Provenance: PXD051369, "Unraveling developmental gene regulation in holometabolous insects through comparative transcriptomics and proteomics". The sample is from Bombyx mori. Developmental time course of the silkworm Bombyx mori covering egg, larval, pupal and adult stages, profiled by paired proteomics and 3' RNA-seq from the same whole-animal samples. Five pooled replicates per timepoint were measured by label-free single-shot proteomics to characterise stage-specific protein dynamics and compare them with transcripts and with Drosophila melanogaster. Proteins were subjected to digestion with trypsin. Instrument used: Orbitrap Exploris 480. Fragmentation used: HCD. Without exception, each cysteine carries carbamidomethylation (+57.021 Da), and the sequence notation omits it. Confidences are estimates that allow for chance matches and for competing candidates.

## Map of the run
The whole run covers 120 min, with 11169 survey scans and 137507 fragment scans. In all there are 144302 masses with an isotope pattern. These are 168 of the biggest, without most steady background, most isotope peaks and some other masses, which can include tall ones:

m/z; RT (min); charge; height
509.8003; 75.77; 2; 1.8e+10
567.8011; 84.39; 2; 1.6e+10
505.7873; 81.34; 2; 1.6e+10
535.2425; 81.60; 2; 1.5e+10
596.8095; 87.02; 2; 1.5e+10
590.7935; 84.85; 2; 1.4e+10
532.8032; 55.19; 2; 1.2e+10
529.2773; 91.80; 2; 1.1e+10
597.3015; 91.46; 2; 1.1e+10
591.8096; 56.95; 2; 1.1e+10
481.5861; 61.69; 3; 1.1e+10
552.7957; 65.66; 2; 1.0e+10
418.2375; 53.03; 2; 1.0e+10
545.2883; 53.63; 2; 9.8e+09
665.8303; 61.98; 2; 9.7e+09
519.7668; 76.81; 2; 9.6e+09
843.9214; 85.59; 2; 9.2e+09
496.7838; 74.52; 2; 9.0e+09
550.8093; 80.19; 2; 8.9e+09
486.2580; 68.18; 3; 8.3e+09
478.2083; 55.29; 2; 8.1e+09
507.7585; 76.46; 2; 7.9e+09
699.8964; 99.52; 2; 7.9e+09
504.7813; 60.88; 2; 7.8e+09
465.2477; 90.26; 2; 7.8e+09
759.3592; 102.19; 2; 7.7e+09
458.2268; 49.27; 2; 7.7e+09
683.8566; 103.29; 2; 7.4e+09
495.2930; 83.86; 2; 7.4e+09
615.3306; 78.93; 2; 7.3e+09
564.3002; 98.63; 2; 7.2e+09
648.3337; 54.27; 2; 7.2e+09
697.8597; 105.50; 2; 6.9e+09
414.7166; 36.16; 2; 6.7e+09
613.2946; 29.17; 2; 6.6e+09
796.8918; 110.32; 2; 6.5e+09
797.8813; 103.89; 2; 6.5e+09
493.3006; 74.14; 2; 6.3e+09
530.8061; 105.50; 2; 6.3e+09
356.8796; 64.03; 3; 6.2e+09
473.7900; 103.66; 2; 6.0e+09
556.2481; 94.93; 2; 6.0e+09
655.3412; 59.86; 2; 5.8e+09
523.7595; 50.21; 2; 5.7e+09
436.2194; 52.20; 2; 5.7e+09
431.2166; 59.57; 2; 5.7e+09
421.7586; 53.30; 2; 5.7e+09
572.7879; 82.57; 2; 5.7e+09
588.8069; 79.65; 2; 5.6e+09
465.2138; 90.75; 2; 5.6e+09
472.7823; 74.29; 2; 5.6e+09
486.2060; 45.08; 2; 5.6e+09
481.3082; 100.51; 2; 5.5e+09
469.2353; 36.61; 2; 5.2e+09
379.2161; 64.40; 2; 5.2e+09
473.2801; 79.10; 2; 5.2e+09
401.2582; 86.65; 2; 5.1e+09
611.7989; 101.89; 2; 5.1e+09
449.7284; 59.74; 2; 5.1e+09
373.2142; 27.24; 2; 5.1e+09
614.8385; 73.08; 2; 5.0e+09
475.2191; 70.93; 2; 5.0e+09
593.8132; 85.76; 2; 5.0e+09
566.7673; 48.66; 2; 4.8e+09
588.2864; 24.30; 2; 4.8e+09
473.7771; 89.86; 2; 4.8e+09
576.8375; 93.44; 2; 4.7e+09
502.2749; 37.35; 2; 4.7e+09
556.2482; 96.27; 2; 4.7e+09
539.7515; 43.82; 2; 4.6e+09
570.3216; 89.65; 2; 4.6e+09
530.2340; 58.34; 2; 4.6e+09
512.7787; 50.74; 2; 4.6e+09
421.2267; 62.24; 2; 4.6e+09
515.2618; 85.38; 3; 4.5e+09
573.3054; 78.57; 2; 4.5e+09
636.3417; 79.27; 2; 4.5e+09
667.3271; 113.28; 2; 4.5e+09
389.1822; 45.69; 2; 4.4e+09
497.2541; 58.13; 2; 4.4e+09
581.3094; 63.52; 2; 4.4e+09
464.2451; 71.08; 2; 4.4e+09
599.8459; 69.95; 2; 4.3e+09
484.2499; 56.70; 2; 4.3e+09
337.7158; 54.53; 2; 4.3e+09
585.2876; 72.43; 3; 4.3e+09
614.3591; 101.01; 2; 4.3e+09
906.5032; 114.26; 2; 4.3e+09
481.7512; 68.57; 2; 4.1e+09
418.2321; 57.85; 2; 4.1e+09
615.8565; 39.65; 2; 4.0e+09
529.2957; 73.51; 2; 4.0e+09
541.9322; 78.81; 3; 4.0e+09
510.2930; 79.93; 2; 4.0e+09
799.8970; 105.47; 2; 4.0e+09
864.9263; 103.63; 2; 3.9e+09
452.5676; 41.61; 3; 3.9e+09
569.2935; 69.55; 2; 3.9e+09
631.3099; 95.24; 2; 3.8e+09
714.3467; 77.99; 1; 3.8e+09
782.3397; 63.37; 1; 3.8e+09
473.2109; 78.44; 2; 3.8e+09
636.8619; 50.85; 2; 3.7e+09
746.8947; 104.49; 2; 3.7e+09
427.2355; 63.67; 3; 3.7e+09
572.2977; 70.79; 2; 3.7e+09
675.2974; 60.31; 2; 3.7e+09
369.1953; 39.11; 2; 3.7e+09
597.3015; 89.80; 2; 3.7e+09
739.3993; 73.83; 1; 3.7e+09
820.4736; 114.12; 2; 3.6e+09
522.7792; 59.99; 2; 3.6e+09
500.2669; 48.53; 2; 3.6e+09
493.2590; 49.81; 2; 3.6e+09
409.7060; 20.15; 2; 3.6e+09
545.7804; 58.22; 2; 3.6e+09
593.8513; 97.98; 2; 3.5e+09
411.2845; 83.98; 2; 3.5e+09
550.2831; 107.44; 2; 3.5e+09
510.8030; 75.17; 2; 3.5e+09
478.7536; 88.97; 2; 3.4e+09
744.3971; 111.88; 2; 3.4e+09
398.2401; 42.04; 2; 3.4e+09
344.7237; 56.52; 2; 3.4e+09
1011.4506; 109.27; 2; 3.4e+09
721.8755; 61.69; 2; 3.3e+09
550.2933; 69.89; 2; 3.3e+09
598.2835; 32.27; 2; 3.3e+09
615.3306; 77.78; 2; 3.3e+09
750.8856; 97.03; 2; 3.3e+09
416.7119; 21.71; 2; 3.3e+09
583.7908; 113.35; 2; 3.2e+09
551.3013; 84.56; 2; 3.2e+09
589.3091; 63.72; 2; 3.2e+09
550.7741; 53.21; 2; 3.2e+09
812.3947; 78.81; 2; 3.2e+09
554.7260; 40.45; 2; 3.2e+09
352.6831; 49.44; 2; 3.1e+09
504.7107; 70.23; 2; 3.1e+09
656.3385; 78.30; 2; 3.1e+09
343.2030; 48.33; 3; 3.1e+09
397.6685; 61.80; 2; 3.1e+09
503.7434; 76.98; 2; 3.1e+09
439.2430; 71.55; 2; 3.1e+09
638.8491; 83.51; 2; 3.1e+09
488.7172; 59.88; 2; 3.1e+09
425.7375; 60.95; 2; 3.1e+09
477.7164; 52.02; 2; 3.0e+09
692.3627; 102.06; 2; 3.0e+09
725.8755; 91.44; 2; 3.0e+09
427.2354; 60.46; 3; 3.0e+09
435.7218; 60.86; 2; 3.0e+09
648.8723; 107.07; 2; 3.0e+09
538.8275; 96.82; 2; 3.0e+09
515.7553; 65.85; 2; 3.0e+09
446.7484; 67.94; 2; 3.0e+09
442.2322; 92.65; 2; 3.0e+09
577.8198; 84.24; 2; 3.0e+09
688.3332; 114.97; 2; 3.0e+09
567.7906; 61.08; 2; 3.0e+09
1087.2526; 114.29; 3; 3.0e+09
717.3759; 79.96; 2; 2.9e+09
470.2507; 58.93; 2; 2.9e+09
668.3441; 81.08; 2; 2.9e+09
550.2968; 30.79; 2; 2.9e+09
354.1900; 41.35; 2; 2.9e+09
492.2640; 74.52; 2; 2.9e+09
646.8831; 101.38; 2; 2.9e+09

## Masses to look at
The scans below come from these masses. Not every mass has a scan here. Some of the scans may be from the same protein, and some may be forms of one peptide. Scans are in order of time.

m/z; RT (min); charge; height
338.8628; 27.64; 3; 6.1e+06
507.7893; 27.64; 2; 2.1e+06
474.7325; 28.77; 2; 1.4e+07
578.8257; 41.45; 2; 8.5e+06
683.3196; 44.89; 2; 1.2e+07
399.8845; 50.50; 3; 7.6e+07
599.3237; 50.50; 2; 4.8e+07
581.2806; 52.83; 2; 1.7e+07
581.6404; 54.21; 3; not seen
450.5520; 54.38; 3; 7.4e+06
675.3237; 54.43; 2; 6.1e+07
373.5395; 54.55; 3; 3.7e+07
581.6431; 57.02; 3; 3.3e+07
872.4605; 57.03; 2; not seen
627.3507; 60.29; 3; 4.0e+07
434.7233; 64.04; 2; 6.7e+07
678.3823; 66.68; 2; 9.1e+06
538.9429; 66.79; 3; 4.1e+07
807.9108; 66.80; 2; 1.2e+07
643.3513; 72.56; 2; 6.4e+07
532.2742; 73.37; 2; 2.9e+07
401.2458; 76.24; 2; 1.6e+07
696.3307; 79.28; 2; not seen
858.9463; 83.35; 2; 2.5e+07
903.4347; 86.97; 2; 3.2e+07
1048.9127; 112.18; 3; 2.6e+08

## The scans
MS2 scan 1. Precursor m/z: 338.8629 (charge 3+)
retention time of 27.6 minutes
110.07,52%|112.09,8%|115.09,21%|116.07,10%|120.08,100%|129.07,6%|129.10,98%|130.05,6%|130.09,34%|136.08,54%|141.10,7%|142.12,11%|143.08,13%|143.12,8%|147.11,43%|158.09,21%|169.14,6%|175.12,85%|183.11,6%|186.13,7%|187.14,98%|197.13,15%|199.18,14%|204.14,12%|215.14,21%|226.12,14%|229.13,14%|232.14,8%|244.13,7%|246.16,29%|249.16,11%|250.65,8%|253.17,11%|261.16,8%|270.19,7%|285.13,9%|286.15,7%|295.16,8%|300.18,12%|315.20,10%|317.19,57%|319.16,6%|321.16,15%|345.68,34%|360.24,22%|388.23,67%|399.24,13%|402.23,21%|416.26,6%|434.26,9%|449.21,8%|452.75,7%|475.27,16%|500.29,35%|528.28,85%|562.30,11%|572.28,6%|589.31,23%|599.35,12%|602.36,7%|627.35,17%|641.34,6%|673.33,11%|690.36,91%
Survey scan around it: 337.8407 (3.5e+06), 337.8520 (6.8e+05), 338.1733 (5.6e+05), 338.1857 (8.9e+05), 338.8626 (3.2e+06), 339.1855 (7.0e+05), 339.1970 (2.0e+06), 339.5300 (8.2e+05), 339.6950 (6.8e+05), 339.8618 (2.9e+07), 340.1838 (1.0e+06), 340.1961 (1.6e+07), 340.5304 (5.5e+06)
Potential peptides: {"LREEVAAAR": "high, 99%"}
From: RING finger protein unkempt (A0A8R2QZI9)
Explained peaks: 175.12 = y1, 246.16 = y2, 317.19 = y3, 388.23 = y4, 270.19 = b2, 399.24 = b3, 528.28 = b4, 627.35 = b5, 158.09 = y1-NH3, 229.13 = y2-NH3, 253.17 = b2-NH3, 500.29 = a4, 599.35 = a5, 112.09 = R-NH3 immonium

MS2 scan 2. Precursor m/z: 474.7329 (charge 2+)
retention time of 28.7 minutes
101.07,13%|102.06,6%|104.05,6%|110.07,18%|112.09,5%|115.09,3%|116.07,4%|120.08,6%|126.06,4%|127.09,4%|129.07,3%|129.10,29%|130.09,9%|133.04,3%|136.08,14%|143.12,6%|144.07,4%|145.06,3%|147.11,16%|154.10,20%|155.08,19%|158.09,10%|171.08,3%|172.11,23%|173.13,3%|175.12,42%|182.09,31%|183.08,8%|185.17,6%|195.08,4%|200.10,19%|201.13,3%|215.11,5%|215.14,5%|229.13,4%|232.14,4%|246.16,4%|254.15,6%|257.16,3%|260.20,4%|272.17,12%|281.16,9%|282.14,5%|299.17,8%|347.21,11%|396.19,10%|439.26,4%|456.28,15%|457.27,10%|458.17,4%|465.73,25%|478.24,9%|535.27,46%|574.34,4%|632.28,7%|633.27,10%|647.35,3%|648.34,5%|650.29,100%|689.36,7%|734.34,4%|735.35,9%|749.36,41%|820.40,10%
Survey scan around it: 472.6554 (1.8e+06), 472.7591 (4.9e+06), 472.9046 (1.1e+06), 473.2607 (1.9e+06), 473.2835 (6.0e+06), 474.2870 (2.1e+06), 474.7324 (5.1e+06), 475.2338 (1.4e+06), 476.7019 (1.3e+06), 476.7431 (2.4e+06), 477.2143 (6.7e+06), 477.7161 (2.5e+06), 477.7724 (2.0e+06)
Potential peptides: {"QAVN[+0.9840]GMTAR": "high, 99%"}
From: Isoaspartyl peptidase/L-asparaginase GA20639 (A0A8R2C9E5)
Explained peaks: 175.12 = y1, 246.16 = y2, 347.21 = y3, 478.24 = y4, 535.27 = y5, 650.29 = y6, 749.36 = y7, 820.40 = y8, 200.10 = b2, 299.17 = b3, 158.09 = y1-NH3, 229.13 = y2-NH3, 632.28 = y6-H2O, 633.27 = y6-NH3, 182.09 = b2-H2O, 183.08 = b2-NH3, 281.16 = b3-H2O, 282.14 = b3-NH3, 396.19 = b4-H2O, 101.07 = a1, 172.11 = a2, 465.73 = precursor-H2O++, 104.05 = M immonium, 112.09 = R-NH3 immonium

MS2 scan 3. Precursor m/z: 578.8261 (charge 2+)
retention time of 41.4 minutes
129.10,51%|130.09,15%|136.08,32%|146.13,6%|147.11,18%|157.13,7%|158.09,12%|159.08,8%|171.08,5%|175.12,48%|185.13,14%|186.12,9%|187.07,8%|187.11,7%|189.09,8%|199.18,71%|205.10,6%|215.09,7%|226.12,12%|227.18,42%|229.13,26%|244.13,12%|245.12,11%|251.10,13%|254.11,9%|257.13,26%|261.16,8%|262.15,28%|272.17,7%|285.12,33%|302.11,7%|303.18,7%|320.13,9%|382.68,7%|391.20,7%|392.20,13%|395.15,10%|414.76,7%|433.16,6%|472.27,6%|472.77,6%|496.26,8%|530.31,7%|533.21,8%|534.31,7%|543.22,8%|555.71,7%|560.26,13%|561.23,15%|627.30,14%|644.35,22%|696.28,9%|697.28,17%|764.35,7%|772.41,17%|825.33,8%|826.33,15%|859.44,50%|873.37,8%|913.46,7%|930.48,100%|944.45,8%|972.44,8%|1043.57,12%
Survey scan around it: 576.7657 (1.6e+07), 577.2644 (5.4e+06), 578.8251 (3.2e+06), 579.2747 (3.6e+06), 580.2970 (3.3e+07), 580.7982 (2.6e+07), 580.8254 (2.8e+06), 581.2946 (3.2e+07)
Potential peptides: {"LLASQNNLQR": "high, 99%"}
From: phosphoinositide 5-phosphatase (A0A8R2HQL2)
Explained peaks: 175.12 = y1, 303.18 = y2, 530.31 = y4, 644.35 = y5, 772.41 = y6, 859.44 = y7, 930.48 = y8, 1043.57 = y9, 227.18 = b2, 158.09 = y1-NH3, 913.46 = y8-NH3, 199.18 = a2

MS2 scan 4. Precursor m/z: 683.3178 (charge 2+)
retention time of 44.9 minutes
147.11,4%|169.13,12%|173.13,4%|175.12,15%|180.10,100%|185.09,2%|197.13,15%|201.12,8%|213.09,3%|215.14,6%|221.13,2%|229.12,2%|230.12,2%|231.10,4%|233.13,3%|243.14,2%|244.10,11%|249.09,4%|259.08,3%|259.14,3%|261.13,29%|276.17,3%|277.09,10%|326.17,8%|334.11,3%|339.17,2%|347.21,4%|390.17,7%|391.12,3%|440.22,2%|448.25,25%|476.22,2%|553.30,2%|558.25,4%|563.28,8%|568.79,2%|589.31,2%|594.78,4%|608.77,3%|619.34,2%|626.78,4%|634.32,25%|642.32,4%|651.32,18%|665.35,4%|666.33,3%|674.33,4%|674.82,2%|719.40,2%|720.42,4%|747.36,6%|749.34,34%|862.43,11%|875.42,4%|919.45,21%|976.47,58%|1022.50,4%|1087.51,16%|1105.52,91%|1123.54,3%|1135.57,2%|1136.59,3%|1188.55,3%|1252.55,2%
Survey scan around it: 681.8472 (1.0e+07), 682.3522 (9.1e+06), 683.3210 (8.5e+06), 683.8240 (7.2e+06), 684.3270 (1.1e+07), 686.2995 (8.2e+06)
Potential peptides: {"LM[+15.9949]EGGLDADTATR": "high, 99%"}
From: Isoaspartyl peptidase/L-asparaginase GA20639 (A0A8R2C9E5)
Explained peaks: 175.12 = y1, 276.17 = y2, 347.21 = y3, 448.25 = y4, 563.28 = y5, 634.32 = y6, 749.34 = y7, 862.43 = y8, 919.45 = y9, 976.47 = y10, 1105.52 = y11, 1252.55 = y12, 626.78 = y12++, 261.13 = b2, 390.17 = b3, 259.14 = y2-NH3, 1087.51 = y11-H2O, 1188.55 = y12-CH4SO, 594.78 = y12-CH4SO++, 197.13 = b2-CH4SO, 326.17 = b3-CH4SO, 440.22 = b5-CH4SO, 553.30 = b6-CH4SO, 233.13 = a2, 651.32 = precursor-CH4SO++, 201.12 = LD-CO internal, 229.12 = LD internal, 249.09 = M[+15.9949]E-CO internal, 259.08 = M[+15.9949]E-H2O internal, 277.09 = M[+15.9949]E internal, 334.11 = M[+15.9949]EG internal

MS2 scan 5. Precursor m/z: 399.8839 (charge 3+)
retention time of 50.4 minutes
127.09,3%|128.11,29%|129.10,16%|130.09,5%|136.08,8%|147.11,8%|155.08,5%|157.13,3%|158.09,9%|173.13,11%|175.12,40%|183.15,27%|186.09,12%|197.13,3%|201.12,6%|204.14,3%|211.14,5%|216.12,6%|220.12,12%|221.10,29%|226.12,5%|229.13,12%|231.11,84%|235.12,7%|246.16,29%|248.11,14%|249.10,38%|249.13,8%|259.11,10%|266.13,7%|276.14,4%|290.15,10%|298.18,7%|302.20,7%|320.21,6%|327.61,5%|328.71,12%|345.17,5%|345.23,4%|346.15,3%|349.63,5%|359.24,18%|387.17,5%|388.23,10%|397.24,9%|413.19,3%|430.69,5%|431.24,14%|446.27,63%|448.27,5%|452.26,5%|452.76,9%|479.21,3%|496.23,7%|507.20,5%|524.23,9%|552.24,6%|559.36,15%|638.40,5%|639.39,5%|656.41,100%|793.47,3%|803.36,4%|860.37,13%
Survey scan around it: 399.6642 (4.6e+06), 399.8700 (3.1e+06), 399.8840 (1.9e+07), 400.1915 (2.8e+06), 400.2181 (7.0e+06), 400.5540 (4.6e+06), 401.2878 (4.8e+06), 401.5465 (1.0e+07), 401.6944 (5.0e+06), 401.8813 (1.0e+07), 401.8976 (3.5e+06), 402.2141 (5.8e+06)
Potential peptides: {"EFQHPISIAR": "high, 99%"}
From: Isoaspartyl peptidase/L-asparaginase GA20639 (A0A8R2C9E5)
Explained peaks: 175.12 = y1, 246.16 = y2, 359.24 = y3, 446.27 = y4, 559.36 = y5, 656.41 = y6, 328.71 = y6++, 793.47 = y7, 397.24 = y7++, 158.09 = y1-NH3, 229.13 = y2-NH3, 638.40 = y6-H2O, 388.23 = y7-H2O++, 452.26 = y8-H2O++, 452.76 = y8-NH3++, 259.11 = b2-H2O, 387.17 = b3-H2O, 524.23 = b4-H2O, 249.13 = a2, 173.13 = IS-CO internal, 183.15 = PI-CO internal, 201.12 = IS internal, 211.14 = PI internal, 235.12 = HP internal, 266.13 = QH internal, 276.14 = FQ internal, 298.18 = PIS internal, 413.19 = FQH internal

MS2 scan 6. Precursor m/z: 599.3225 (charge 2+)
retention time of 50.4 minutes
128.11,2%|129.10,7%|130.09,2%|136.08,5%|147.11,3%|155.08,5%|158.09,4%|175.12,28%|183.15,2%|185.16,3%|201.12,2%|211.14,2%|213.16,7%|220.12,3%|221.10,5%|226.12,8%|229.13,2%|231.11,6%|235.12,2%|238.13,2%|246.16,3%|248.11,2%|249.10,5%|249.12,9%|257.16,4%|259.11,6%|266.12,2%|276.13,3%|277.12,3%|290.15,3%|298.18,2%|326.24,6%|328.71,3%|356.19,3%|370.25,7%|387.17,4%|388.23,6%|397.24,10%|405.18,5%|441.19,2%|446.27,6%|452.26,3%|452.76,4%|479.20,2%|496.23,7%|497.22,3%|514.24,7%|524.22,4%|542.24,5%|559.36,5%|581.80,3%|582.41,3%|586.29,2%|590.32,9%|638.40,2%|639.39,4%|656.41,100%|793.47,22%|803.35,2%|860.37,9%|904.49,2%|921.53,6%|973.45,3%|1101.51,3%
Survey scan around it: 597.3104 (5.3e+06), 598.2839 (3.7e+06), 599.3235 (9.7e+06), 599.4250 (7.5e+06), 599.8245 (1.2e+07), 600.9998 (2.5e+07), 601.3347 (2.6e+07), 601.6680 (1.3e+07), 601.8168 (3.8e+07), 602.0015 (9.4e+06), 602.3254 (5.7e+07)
The same neutral mass as scan 5, at another charge and at about the same time. The peaks in common include scan 5's y1, y2, y4, y5, y6, y6++, y7 and y7++.
Potential peptides: {"EFQHPISIAR": "high, 99%"}
From: Isoaspartyl peptidase/L-asparaginase GA20639 (A0A8R2C9E5)
Explained peaks: 175.12 = y1, 246.16 = y2, 446.27 = y4, 559.36 = y5, 656.41 = y6, 328.71 = y6++, 793.47 = y7, 397.24 = y7++, 921.53 = y8, 277.12 = b2, 405.18 = b3, 542.24 = b4, 158.09 = y1-NH3, 229.13 = y2-NH3, 638.40 = y6-H2O, 639.39 = y6-NH3, 388.23 = y7-H2O++, 452.26 = y8-H2O++, 452.76 = y8-NH3++, 259.11 = b2-H2O, 387.17 = b3-H2O, 524.22 = b4-H2O, 249.12 = a2, 514.24 = a4, 590.32 = precursor-H2O++, 183.15 = PI-CO internal, 201.12 = IS internal, 211.14 = PI internal, 235.12 = HP internal, 238.13 = QH-CO internal, 266.12 = QH internal, 276.13 = FQ internal, 298.18 = PIS internal

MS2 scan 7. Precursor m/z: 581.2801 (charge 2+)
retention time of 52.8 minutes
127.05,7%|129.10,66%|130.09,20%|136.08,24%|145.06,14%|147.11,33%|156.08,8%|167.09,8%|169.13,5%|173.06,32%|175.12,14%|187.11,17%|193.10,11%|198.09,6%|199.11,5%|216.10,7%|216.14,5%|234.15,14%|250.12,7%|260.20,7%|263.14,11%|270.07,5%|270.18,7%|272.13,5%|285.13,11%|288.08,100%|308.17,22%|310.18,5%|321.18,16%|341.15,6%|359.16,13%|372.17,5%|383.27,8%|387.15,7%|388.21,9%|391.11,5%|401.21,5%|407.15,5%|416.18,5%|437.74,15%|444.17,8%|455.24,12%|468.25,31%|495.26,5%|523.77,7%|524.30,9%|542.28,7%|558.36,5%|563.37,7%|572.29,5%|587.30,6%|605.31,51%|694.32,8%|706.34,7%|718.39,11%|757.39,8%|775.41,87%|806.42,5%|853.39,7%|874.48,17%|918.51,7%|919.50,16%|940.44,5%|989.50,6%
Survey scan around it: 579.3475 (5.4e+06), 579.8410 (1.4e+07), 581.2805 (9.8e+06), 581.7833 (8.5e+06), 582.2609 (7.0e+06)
Potential peptides: {"N[+0.9840]GDVGIHFSSK": "high, 99%"}
From: Isoaspartyl peptidase/L-asparaginase GA20639 (A0A8R2C9E5)
Explained peaks: 147.11 = y1, 234.15 = y2, 321.18 = y3, 468.25 = y4, 605.31 = y5, 718.39 = y6, 775.41 = y7, 388.21 = y7++, 874.48 = y8, 437.74 = y8++, 989.50 = y9, 495.26 = y9++, 523.77 = y10++, 173.06 = b2, 288.08 = b3, 387.15 = b4, 444.17 = b5, 694.32 = b7, 129.10 = y1-H2O, 130.09 = y1-NH3, 216.14 = y2-H2O, 587.30 = y5-H2O, 757.39 = y7-H2O, 270.07 = b3-H2O, 145.06 = a2, 359.16 = a4, 416.18 = a5, 270.18 = VGI internal, 272.13 = GDV internal, 285.13 = HF internal, 308.17 = GIH internal, 372.17 = HFS internal, 455.24 = GIHF internal

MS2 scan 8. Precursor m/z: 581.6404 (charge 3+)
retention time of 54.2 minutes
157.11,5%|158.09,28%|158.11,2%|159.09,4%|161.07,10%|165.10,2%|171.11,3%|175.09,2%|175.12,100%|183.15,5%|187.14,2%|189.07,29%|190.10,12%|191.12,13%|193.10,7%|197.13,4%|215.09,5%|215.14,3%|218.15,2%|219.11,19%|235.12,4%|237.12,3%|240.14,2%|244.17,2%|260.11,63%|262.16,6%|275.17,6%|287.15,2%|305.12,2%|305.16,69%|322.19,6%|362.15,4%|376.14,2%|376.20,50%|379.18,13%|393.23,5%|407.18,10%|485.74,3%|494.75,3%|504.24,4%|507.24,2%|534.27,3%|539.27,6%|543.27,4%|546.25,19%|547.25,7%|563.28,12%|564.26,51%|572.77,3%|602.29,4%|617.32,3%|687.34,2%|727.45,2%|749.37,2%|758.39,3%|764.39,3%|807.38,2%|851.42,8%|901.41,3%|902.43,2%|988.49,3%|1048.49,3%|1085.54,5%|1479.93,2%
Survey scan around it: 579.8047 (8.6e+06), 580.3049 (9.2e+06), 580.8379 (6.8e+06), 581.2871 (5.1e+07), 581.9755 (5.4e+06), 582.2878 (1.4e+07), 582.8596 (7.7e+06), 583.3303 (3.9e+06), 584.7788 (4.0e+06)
Potential peptides: {"KVLTDTPHSFLGGN[+0.9840]GAK": "fairly high, 85%", "something unlisted": "very low, 15%"}
From: Isoaspartyl peptidase/L-asparaginase GA20639 (A0A8R2C9E5)
Explained peaks: 218.15 = y2, 275.17 = y3, 504.24 = y6, 617.32 = y7, 764.39 = y8, 851.42 = y9, 988.49 = y10, 494.75 = y10++, 1085.54 = y11, 543.27 = y11++, 758.39 = y15++, 485.74 = y10-H2O++, 534.27 = y11-H2O++, 749.37 = y15-H2O++

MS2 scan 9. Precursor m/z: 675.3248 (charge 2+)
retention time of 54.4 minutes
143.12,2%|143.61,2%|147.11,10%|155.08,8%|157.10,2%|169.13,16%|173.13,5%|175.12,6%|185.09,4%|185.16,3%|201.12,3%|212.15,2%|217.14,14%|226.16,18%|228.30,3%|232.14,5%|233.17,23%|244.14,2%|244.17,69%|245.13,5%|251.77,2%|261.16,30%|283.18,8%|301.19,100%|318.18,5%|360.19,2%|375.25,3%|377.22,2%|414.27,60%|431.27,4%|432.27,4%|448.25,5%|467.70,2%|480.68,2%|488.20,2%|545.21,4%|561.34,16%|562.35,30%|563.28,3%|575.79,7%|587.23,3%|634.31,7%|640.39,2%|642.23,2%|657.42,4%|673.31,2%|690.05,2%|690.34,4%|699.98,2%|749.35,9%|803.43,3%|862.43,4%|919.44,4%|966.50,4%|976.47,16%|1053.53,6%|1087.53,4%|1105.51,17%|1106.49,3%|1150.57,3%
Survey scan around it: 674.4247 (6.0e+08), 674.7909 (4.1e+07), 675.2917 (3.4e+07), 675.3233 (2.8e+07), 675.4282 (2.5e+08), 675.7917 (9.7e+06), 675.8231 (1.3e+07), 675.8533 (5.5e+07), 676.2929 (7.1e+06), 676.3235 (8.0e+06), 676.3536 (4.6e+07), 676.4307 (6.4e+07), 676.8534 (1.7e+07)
Against scan 4, the neutral mass is about 15.99 Da lighter. The peaks in common include scan 4's y4, y5, y6, y7, y8, y9, y10 and y11.
Potential peptides: {"LMEGGLDADTATR": "high, 98%"}
From: Isoaspartyl peptidase/L-asparaginase GA20639 (A0A8R2C9E5)
Explained peaks: 175.12 = y1, 448.25 = y4, 563.28 = y5, 634.31 = y6, 749.35 = y7, 862.43 = y8, 919.44 = y9, 976.47 = y10, 1105.51 = y11, 245.13 = b2, 217.14 = a2

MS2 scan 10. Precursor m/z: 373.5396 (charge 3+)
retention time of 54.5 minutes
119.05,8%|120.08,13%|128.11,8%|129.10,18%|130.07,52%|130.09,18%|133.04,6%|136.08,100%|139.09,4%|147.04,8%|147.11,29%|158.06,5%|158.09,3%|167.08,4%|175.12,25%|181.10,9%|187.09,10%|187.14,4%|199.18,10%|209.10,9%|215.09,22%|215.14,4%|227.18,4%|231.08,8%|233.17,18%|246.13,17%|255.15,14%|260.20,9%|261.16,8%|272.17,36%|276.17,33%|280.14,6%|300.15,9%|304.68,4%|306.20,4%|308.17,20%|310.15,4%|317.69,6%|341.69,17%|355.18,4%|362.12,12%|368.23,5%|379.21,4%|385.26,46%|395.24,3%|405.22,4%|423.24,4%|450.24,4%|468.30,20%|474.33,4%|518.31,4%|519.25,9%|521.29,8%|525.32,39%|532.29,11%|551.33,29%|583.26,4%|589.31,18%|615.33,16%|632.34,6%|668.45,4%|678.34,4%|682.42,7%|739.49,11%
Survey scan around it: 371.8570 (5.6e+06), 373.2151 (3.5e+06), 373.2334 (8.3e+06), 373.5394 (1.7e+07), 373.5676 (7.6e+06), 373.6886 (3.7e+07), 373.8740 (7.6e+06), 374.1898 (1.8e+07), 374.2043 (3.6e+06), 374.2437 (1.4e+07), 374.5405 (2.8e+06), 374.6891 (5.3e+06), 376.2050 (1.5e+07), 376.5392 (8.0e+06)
Potential peptides: {"YCLAHTIIK": "high, 99%"}
From: Isoaspartyl peptidase/L-asparaginase GA20639 (A0A8R2C9E5)
Explained peaks: 147.11 = y1, 260.20 = y2, 187.14 = y3++, 474.33 = y4, 306.20 = y5++, 682.42 = y6, 129.10 = y1-H2O, 130.09 = y1-NH3, 310.15 = AHT internal, 423.24 = LAHT internal, 133.04 = C(cam) immonium, 136.08 = Y immonium

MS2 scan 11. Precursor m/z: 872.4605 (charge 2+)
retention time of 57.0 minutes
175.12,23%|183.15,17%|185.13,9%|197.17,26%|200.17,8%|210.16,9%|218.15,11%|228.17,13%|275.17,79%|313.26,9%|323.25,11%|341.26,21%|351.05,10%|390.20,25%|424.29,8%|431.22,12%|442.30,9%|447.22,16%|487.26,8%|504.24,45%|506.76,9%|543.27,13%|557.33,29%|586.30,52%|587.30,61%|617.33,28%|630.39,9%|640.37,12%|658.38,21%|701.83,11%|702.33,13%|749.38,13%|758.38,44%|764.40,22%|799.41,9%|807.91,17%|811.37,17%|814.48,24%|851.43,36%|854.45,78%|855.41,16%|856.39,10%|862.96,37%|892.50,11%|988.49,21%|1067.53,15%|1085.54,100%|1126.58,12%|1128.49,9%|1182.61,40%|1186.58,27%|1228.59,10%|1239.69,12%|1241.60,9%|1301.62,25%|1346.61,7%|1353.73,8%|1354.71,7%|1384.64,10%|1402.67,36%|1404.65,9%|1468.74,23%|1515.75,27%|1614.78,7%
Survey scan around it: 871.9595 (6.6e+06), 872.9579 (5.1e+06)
Potential peptides: {"KVLTDTPHSFLGGN[+0.9840]GAK with an M+1 precursor": "fairly high, 90%"}
From: Isoaspartyl peptidase/L-asparaginase GA20639 (A0A8R2C9E5)
Explained peaks: 218.15 = y2, 275.17 = y3, 390.20 = y4, 447.22 = y5, 504.24 = y6, 617.33 = y7, 764.40 = y8, 851.43 = y9, 988.49 = y10, 1085.54 = y11, 543.27 = y11++, 1186.58 = y12, 1301.62 = y13, 1402.67 = y14, 701.83 = y14++, 1515.75 = y15, 758.38 = y15++, 807.91 = y16++, 228.17 = b2, 341.26 = b3, 442.30 = b4, 557.33 = b5, 658.38 = b6, 892.50 = b8, 1126.58 = b10, 1239.69 = b11, 1353.73 = b13, 1468.74 = b14, 1067.53 = y11-H2O, 1384.64 = y14-H2O, 749.38 = y15-H2O++, 799.41 = y16-NH3++, 210.16 = b2-H2O, 323.25 = b3-H2O, 424.29 = b4-H2O, 640.37 = b6-H2O, 200.17 = a2, 313.26 = a3, 630.39 = a6, 862.96 = precursor-H2O++, 431.22 = LTDT internal, 702.33 = y14++ isotope

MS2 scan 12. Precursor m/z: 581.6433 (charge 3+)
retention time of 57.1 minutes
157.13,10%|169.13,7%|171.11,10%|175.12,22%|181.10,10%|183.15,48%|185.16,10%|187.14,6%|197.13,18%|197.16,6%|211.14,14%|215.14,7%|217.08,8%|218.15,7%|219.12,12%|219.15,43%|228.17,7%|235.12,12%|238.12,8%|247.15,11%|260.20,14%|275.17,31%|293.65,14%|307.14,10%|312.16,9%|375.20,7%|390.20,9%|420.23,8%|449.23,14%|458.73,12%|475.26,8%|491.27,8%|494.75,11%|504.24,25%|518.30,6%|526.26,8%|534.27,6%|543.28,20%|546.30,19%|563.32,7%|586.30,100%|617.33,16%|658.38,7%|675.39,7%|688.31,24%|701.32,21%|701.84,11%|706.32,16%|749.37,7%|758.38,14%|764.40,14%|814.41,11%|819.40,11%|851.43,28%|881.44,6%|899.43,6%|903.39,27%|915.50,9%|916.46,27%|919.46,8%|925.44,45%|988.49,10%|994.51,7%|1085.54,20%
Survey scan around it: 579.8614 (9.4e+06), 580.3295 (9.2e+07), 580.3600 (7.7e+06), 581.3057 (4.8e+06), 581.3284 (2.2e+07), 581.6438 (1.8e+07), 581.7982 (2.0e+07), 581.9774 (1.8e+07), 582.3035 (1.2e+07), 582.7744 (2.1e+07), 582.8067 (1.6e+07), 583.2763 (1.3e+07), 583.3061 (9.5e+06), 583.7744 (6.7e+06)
Same precursor as scan 8, but 3 min later. Recurring here: scan 8's y7, y8, y9, y10, y10++, y11, y11++ and y15++.
Potential peptides: {"KVLTDTPHSFLGGN[+0.9840]GAK": "high, 98%"}
From: Isoaspartyl peptidase/L-asparaginase GA20639 (A0A8R2C9E5)
Explained peaks: 218.15 = y2, 275.17 = y3, 390.20 = y4, 504.24 = y6, 617.33 = y7, 764.40 = y8, 851.43 = y9, 988.49 = y10, 494.75 = y10++, 1085.54 = y11, 543.28 = y11++, 701.84 = y14++, 758.38 = y15++, 228.17 = b2, 658.38 = b6, 534.27 = y11-H2O++, 749.37 = y15-H2O++, 211.14 = b2-NH3, 375.20 = FLGG internal

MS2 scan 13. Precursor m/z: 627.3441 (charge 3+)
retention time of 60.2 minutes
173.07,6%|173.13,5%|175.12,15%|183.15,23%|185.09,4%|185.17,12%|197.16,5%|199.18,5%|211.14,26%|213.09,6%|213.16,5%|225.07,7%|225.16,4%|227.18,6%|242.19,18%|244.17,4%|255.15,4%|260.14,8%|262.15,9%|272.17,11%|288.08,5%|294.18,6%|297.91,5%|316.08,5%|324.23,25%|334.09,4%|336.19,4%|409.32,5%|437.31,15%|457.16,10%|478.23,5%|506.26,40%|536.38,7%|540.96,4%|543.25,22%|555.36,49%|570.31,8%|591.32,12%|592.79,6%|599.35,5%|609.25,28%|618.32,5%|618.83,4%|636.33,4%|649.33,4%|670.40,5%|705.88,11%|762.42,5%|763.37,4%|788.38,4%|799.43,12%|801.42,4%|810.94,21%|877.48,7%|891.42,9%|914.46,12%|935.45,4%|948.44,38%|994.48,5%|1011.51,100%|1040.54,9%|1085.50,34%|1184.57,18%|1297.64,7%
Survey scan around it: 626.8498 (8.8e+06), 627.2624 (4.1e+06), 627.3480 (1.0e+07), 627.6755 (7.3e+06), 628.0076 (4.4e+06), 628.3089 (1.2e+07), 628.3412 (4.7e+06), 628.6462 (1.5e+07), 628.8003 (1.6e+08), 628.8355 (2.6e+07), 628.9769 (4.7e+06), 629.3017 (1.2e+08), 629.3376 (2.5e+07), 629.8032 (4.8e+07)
Potential peptides: {"MKPIIIVHGGAGDISESR": "high, 99%"}
From: Isoaspartyl peptidase/L-asparaginase GA20639 (A0A8R2C9E5)
Explained peaks: 175.12 = y1, 262.15 = y2, 478.23 = y4, 591.32 = y5, 763.37 = y7, 891.42 = y9, 948.44 = y10, 1085.50 = y11, 543.25 = y11++, 1184.57 = y12, 592.79 = y12++, 1297.64 = y13, 649.33 = y13++, 705.88 = y14++, 762.42 = y15++, 810.94 = y16++, 540.96 = y16+++, 260.14 = b2, 801.42 = b16-NH3++, 324.23 = PII internal, 437.31 = PIII internal, 536.38 = PIIIV internal

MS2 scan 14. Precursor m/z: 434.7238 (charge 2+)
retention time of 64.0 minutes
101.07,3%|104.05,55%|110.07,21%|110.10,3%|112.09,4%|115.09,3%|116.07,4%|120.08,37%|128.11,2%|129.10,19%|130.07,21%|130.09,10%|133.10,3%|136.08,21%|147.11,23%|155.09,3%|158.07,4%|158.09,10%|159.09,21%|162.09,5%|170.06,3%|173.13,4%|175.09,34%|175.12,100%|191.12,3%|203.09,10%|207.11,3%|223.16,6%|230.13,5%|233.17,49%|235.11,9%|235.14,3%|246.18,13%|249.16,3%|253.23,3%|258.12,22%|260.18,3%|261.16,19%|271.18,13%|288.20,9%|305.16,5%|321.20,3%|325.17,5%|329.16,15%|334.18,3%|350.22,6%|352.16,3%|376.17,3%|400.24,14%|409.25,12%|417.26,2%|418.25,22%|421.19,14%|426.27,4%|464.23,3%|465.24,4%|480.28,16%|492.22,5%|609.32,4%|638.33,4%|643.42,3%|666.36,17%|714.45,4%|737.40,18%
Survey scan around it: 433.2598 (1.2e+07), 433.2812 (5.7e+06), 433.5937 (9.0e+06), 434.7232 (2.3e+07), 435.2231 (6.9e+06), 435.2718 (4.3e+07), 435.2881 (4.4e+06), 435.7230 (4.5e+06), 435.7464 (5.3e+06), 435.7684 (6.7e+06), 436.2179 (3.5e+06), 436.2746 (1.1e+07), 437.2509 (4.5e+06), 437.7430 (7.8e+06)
Potential peptides: {"MAWAYVK": "high, 99%"}
From: Isoaspartyl peptidase/L-asparaginase GA20639 (A0A8R2C9E5)
Explained peaks: 147.11 = y1, 246.18 = y2, 409.25 = y3, 480.28 = y4, 666.36 = y5, 737.40 = y6, 203.09 = b2, 129.10 = y1-H2O, 130.09 = y1-NH3, 325.17 = y5-NH3++, 175.09 = a2, 329.16 = AWA internal, 421.19 = WAY internal, 104.05 = M immonium, 136.08 = Y immonium, 159.09 = W immonium

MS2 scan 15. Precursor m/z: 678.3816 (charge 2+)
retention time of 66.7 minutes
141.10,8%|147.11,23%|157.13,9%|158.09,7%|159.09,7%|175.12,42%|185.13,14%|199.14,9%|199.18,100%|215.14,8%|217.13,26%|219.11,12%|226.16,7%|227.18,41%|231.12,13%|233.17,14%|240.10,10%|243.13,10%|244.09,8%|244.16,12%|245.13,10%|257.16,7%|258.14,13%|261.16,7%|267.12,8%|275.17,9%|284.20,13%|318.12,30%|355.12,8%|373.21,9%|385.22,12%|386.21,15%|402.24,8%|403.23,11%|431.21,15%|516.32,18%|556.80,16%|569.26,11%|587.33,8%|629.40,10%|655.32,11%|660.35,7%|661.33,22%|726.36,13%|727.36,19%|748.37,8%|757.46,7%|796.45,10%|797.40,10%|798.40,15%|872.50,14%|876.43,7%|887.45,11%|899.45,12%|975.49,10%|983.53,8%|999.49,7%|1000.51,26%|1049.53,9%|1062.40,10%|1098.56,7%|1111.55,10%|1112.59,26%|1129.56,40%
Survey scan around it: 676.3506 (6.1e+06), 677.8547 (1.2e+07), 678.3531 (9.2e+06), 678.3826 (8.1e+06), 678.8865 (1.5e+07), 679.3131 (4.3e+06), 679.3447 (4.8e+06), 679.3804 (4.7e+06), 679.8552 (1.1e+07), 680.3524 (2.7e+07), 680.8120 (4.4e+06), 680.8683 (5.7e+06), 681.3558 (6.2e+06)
Potential peptides: {"LLEQDQLLQQK": "high, 99%"}
From: phosphoinositide 5-phosphatase (A0A8R2HQL2)
Explained peaks: 147.11 = y1, 275.17 = y2, 403.23 = y3, 516.32 = y4, 629.40 = y5, 757.46 = y6, 872.50 = y7, 227.18 = b2, 727.36 = b6, 257.16 = y2-H2O, 258.14 = y2-NH3, 385.22 = y3-H2O, 386.21 = y3-NH3, 983.53 = y8-NH3, 199.18 = a2
Likely also present: LIETTAAGYRYP/2 at m/z 677.85, with 655.32 = y5, 726.36 = y6, 797.40 = y7, 999.49 = y9

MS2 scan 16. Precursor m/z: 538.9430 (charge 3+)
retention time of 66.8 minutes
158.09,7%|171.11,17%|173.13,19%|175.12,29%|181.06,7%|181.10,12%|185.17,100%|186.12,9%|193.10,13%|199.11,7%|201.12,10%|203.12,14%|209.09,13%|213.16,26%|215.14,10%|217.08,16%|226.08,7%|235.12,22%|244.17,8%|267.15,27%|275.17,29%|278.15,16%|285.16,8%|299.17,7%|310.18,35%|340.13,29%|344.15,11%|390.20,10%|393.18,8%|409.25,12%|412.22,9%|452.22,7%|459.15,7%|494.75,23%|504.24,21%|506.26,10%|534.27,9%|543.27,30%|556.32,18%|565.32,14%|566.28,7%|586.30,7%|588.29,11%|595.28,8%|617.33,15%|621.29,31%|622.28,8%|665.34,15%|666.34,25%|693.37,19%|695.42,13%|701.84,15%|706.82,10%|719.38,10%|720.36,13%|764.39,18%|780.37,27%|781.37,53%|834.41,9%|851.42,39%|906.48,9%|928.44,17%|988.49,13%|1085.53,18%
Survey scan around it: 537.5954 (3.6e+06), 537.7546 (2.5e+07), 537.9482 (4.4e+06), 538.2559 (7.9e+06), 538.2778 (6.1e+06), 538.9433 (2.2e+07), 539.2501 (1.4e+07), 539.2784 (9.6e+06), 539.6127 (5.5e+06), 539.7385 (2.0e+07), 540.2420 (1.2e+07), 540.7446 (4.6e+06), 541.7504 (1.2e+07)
Relative to scan 8, this peptide measures about 128.09 Da lighter. Shared peaks include scan 8's y3, y6, y7, y10, y10++, y11 and y11++.
Potential peptides: {"VLTDTPHSFLGGN[+0.9840]GAK": "high, 98%"}
From: Isoaspartyl peptidase/L-asparaginase GA20639 (A0A8R2C9E5)
Explained peaks: 275.17 = y3, 390.20 = y4, 504.24 = y6, 617.33 = y7, 988.49 = y10, 494.75 = y10++, 1085.53 = y11, 543.27 = y11++, 701.84 = y14++, 213.16 = b2, 764.39 = b7, 851.42 = b8, 201.12 = y2-NH3, 834.41 = y9-NH3, 534.27 = y11-H2O++, 185.17 = a2

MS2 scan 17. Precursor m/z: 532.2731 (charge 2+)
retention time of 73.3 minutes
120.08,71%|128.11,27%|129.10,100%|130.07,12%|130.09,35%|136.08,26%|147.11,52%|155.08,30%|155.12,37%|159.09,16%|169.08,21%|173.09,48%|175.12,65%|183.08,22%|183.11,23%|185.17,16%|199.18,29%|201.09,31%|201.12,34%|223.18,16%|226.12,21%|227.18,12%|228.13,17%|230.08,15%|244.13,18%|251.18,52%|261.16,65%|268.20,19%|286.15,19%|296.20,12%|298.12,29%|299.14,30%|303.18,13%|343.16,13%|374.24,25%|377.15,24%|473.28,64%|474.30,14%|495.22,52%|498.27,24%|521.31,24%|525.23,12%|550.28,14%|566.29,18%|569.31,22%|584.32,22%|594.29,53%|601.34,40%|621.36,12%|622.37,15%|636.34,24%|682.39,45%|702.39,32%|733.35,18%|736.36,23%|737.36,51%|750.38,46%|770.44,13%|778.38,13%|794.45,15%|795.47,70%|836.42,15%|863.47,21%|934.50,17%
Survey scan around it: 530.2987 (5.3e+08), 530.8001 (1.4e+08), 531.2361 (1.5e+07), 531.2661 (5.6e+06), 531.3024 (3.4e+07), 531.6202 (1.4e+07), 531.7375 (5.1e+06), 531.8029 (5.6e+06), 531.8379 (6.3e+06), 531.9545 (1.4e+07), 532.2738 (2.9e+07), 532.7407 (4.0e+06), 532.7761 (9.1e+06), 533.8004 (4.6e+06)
Potential peptides: {"EALNDFLNK": "high, 99%"}
From: Isoaspartyl peptidase/L-asparaginase GA20639 (A0A8R2C9E5)
Explained peaks: 147.11 = y1, 261.16 = y2, 374.24 = y3, 521.31 = y4, 636.34 = y5, 750.38 = y6, 863.47 = y7, 934.50 = y8, 201.09 = b2, 129.10 = y1-H2O, 130.09 = y1-NH3, 244.13 = y2-NH3, 733.35 = y6-NH3, 183.08 = b2-H2O, 525.23 = b5-H2O, 173.09 = a2, 343.16 = LND internal, 377.15 = NDF internal, 120.08 = F immonium

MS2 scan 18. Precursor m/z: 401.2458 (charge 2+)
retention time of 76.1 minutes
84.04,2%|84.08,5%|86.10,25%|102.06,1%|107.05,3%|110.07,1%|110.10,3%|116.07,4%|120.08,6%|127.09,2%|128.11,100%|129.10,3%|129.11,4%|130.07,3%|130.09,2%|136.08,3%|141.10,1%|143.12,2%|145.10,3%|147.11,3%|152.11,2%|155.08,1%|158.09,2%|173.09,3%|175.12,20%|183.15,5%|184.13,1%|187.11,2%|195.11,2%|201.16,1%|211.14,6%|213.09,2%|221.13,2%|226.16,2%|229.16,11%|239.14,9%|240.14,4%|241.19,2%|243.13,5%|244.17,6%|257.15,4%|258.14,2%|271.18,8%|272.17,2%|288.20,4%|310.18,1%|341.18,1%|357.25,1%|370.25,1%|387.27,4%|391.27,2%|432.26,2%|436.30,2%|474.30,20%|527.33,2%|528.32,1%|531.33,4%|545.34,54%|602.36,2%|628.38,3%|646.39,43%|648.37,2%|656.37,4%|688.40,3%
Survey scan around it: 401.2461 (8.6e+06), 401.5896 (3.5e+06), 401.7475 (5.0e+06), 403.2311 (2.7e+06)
Potential peptides: {"QKLTSPK": "very low, 25%", "LALM[+15.9949]LPK": "very low, 5%", "something unlisted": "medium, 70%"}
Explained peaks (first sequence): 147.11 = y1, 244.17 = y2, 370.25 = b3, 129.10 = y1-H2O, 130.09 = y1-NH3, 226.16 = y2-H2O, 240.14 = b2-NH3, 84.04 = Q-NH3 immonium, 84.08 = K-NH3 immonium, 86.10 = L/I immonium

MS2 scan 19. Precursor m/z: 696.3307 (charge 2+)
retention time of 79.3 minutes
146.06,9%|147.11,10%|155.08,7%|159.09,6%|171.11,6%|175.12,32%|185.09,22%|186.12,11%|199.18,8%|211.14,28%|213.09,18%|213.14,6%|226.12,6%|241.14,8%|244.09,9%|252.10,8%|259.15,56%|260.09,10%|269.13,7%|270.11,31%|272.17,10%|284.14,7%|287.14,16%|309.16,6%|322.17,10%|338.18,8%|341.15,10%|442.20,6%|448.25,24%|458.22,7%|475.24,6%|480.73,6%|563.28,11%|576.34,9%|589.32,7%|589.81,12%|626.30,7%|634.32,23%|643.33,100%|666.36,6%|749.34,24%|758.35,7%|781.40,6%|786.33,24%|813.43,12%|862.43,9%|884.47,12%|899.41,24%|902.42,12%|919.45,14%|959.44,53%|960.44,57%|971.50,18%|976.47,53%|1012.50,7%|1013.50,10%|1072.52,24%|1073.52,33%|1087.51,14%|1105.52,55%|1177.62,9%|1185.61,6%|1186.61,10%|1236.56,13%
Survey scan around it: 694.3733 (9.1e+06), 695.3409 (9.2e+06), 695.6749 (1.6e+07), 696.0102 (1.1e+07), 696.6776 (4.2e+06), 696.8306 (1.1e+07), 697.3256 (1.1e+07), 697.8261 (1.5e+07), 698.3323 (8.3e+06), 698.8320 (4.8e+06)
Relative to scan 9, the neutral mass is about 42.01 Da heavier. The peaks in common include scan 9's y4, y5, y6, y7, y8, y9, y10 and y11. Moved by the same mass: scan 9's b2 to 287.14.
Potential peptides: {"[+42.0106]-LMEGGLDADTATR": "medium, 70%", "something unlisted": "very low, 30%"}
From: Isoaspartyl peptidase/L-asparaginase GA20639 (A0A8R2C9E5), if the peptide is right
Explained peaks: 175.12 = y1, 448.25 = y4, 563.28 = y5, 634.32 = y6, 749.34 = y7, 862.43 = y8, 919.45 = y9, 976.47 = y10, 1105.52 = y11, 1236.56 = y12, 287.14 = b2, 902.42 = y9-NH3, 1087.51 = y11-H2O, 269.13 = b2-H2O, 259.15 = a2, 244.09 = EGG internal

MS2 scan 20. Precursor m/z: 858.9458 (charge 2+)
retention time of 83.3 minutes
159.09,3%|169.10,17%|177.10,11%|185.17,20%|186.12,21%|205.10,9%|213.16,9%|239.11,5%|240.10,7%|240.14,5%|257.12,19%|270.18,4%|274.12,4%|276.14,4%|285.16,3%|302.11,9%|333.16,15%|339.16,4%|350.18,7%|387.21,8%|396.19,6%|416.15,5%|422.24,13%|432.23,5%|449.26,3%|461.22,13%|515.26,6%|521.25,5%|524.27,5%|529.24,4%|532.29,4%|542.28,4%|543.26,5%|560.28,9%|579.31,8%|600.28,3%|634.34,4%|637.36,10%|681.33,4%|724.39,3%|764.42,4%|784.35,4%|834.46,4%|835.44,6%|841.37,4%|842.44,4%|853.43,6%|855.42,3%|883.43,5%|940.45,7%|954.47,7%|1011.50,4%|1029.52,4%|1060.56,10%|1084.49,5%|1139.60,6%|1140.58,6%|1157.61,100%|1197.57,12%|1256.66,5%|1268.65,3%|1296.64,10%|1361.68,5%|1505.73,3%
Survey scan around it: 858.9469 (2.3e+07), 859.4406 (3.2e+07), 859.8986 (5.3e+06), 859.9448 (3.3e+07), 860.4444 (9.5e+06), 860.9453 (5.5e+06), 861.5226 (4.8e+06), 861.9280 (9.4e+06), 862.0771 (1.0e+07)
Potential peptides: {"GFQQVPPESLISESAK": "high, 99%"}
From: Isoaspartyl peptidase/L-asparaginase GA20639 (A0A8R2C9E5)
Explained peaks: 634.34 = y6, 834.46 = y8, 1060.56 = y10, 1157.61 = y11, 579.31 = y11++, 205.10 = b2, 333.16 = b3, 461.22 = b4, 560.28 = b5, 883.43 = b8, 1139.60 = y11-H2O, 1140.58 = y11-NH3, 542.28 = b5-H2O, 543.26 = b5-NH3, 177.10 = a2, 532.29 = a5, 257.12 = QQ internal, 276.14 = FQ internal, 422.24 = QVPP internal, 524.27 = PPESL internal, 637.36 = PPESLI internal

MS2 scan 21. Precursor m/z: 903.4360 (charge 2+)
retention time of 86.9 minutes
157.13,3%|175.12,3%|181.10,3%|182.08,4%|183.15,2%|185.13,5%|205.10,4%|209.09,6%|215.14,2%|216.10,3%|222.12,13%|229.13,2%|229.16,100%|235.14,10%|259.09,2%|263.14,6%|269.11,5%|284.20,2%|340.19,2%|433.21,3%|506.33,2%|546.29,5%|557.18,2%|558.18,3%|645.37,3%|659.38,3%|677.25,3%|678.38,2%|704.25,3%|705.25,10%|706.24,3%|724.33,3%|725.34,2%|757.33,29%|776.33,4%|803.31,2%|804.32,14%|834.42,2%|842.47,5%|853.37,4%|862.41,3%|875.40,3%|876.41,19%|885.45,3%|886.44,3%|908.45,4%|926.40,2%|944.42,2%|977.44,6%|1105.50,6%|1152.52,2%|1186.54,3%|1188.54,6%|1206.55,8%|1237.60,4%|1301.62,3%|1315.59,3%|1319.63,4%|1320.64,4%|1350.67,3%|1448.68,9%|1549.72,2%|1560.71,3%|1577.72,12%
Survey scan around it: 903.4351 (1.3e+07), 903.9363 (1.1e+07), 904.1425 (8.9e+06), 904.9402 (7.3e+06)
Potential peptides: {"VYYGIEHDQTLEEPL": "high, 99%"}
From: Isoaspartyl peptidase/L-asparaginase GA20639 (A0A8R2C9E5)
Explained peaks: 229.16 = y2, 263.14 = b2, 862.41 = b7, 977.44 = b8, 1105.50 = b9, 1206.55 = b10, 1319.63 = b11, 1448.68 = b12, 1577.72 = b13, 340.19 = y3-H2O, 1188.54 = b10-H2O, 1301.62 = b11-H2O, 235.14 = a2, 834.42 = a7, 1549.72 = a13, 215.14 = TL internal, 259.09 = EE internal, 1320.64 = b11 isotope

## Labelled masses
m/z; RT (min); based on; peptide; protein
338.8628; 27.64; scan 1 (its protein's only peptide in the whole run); LREEVAAAR; RING finger protein unkempt (A0A8R2QZI9) (rests on one peptide)
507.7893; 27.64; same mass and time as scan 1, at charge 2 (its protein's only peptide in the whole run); LREEVAAAR; RING finger protein unkempt (A0A8R2QZI9) (rests on one peptide)
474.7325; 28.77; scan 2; QAVN[+0.9840]GMTAR; Isoaspartyl peptidase/L-asparaginase GA20639 (A0A8R2C9E5)
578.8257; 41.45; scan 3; LLASQNNLQR; phosphoinositide 5-phosphatase (A0A8R2HQL2)
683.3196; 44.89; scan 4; LM[+15.9949]EGGLDADTATR; Isoaspartyl peptidase/L-asparaginase GA20639 (A0A8R2C9E5)
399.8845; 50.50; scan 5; EFQHPISIAR; Isoaspartyl peptidase/L-asparaginase GA20639 (A0A8R2C9E5)
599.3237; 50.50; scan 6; EFQHPISIAR; Isoaspartyl peptidase/L-asparaginase GA20639 (A0A8R2C9E5)
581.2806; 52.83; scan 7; N[+0.9840]GDVGIHFSSK; Isoaspartyl peptidase/L-asparaginase GA20639 (A0A8R2C9E5)
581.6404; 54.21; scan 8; KVLTDTPHSFLGGN[+0.9840]GAK; Isoaspartyl peptidase/L-asparaginase GA20639 (A0A8R2C9E5)
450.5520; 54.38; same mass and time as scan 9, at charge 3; LMEGGLDADTATR; Isoaspartyl peptidase/L-asparaginase GA20639 (A0A8R2C9E5)
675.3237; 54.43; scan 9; LMEGGLDADTATR; Isoaspartyl peptidase/L-asparaginase GA20639 (A0A8R2C9E5)
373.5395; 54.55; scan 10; YCLAHTIIK; Isoaspartyl peptidase/L-asparaginase GA20639 (A0A8R2C9E5)
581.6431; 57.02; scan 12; KVLTDTPHSFLGGN[+0.9840]GAK; Isoaspartyl peptidase/L-asparaginase GA20639 (A0A8R2C9E5)
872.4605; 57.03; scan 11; KVLTDTPHSFLGGN[+0.9840]GAK with an M+1 precursor; Isoaspartyl peptidase/L-asparaginase GA20639 (A0A8R2C9E5)
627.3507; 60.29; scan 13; MKPIIIVHGGAGDISESR; Isoaspartyl peptidase/L-asparaginase GA20639 (A0A8R2C9E5)
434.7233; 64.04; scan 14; MAWAYVK; Isoaspartyl peptidase/L-asparaginase GA20639 (A0A8R2C9E5)
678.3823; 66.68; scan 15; LLEQDQLLQQK; phosphoinositide 5-phosphatase (A0A8R2HQL2)
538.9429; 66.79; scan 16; VLTDTPHSFLGGN[+0.9840]GAK; Isoaspartyl peptidase/L-asparaginase GA20639 (A0A8R2C9E5)
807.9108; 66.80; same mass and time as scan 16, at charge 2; VLTDTPHSFLGGN[+0.9840]GAK; Isoaspartyl peptidase/L-asparaginase GA20639 (A0A8R2C9E5)
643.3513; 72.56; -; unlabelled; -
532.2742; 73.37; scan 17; EALNDFLNK; Isoaspartyl peptidase/L-asparaginase GA20639 (A0A8R2C9E5)
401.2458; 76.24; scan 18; QKLTSPK (only a guess); -
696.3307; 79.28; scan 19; [+42.0106]-LMEGGLDADTATR (uncertain); Isoaspartyl peptidase/L-asparaginase GA20639 (A0A8R2C9E5), if the peptide is right
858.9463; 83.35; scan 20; GFQQVPPESLISESAK; Isoaspartyl peptidase/L-asparaginase GA20639 (A0A8R2C9E5)
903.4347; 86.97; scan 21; VYYGIEHDQTLEEPL; Isoaspartyl peptidase/L-asparaginase GA20639 (A0A8R2C9E5)
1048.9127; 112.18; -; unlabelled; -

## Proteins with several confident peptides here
- Scans 2, 4, 5, 6, 7, 8, 9, 10, 11, 12, 13, 14, 16, 17, 20 and 21: 12 peptides of Isoaspartyl peptidase/L-asparaginase GA20639 (A0A8R2C9E5). These scans cover residues 23-40, 118-144, 151-175, 257-287, 300-310, 312-318 and 322-336 of its 336 residues. Scan 19 may belong here too.
- Scans 3 and 15: 2 peptides of phosphoinositide 5-phosphatase (A0A8R2HQL2). These scans cover residues 744-764 of its 1095 residues.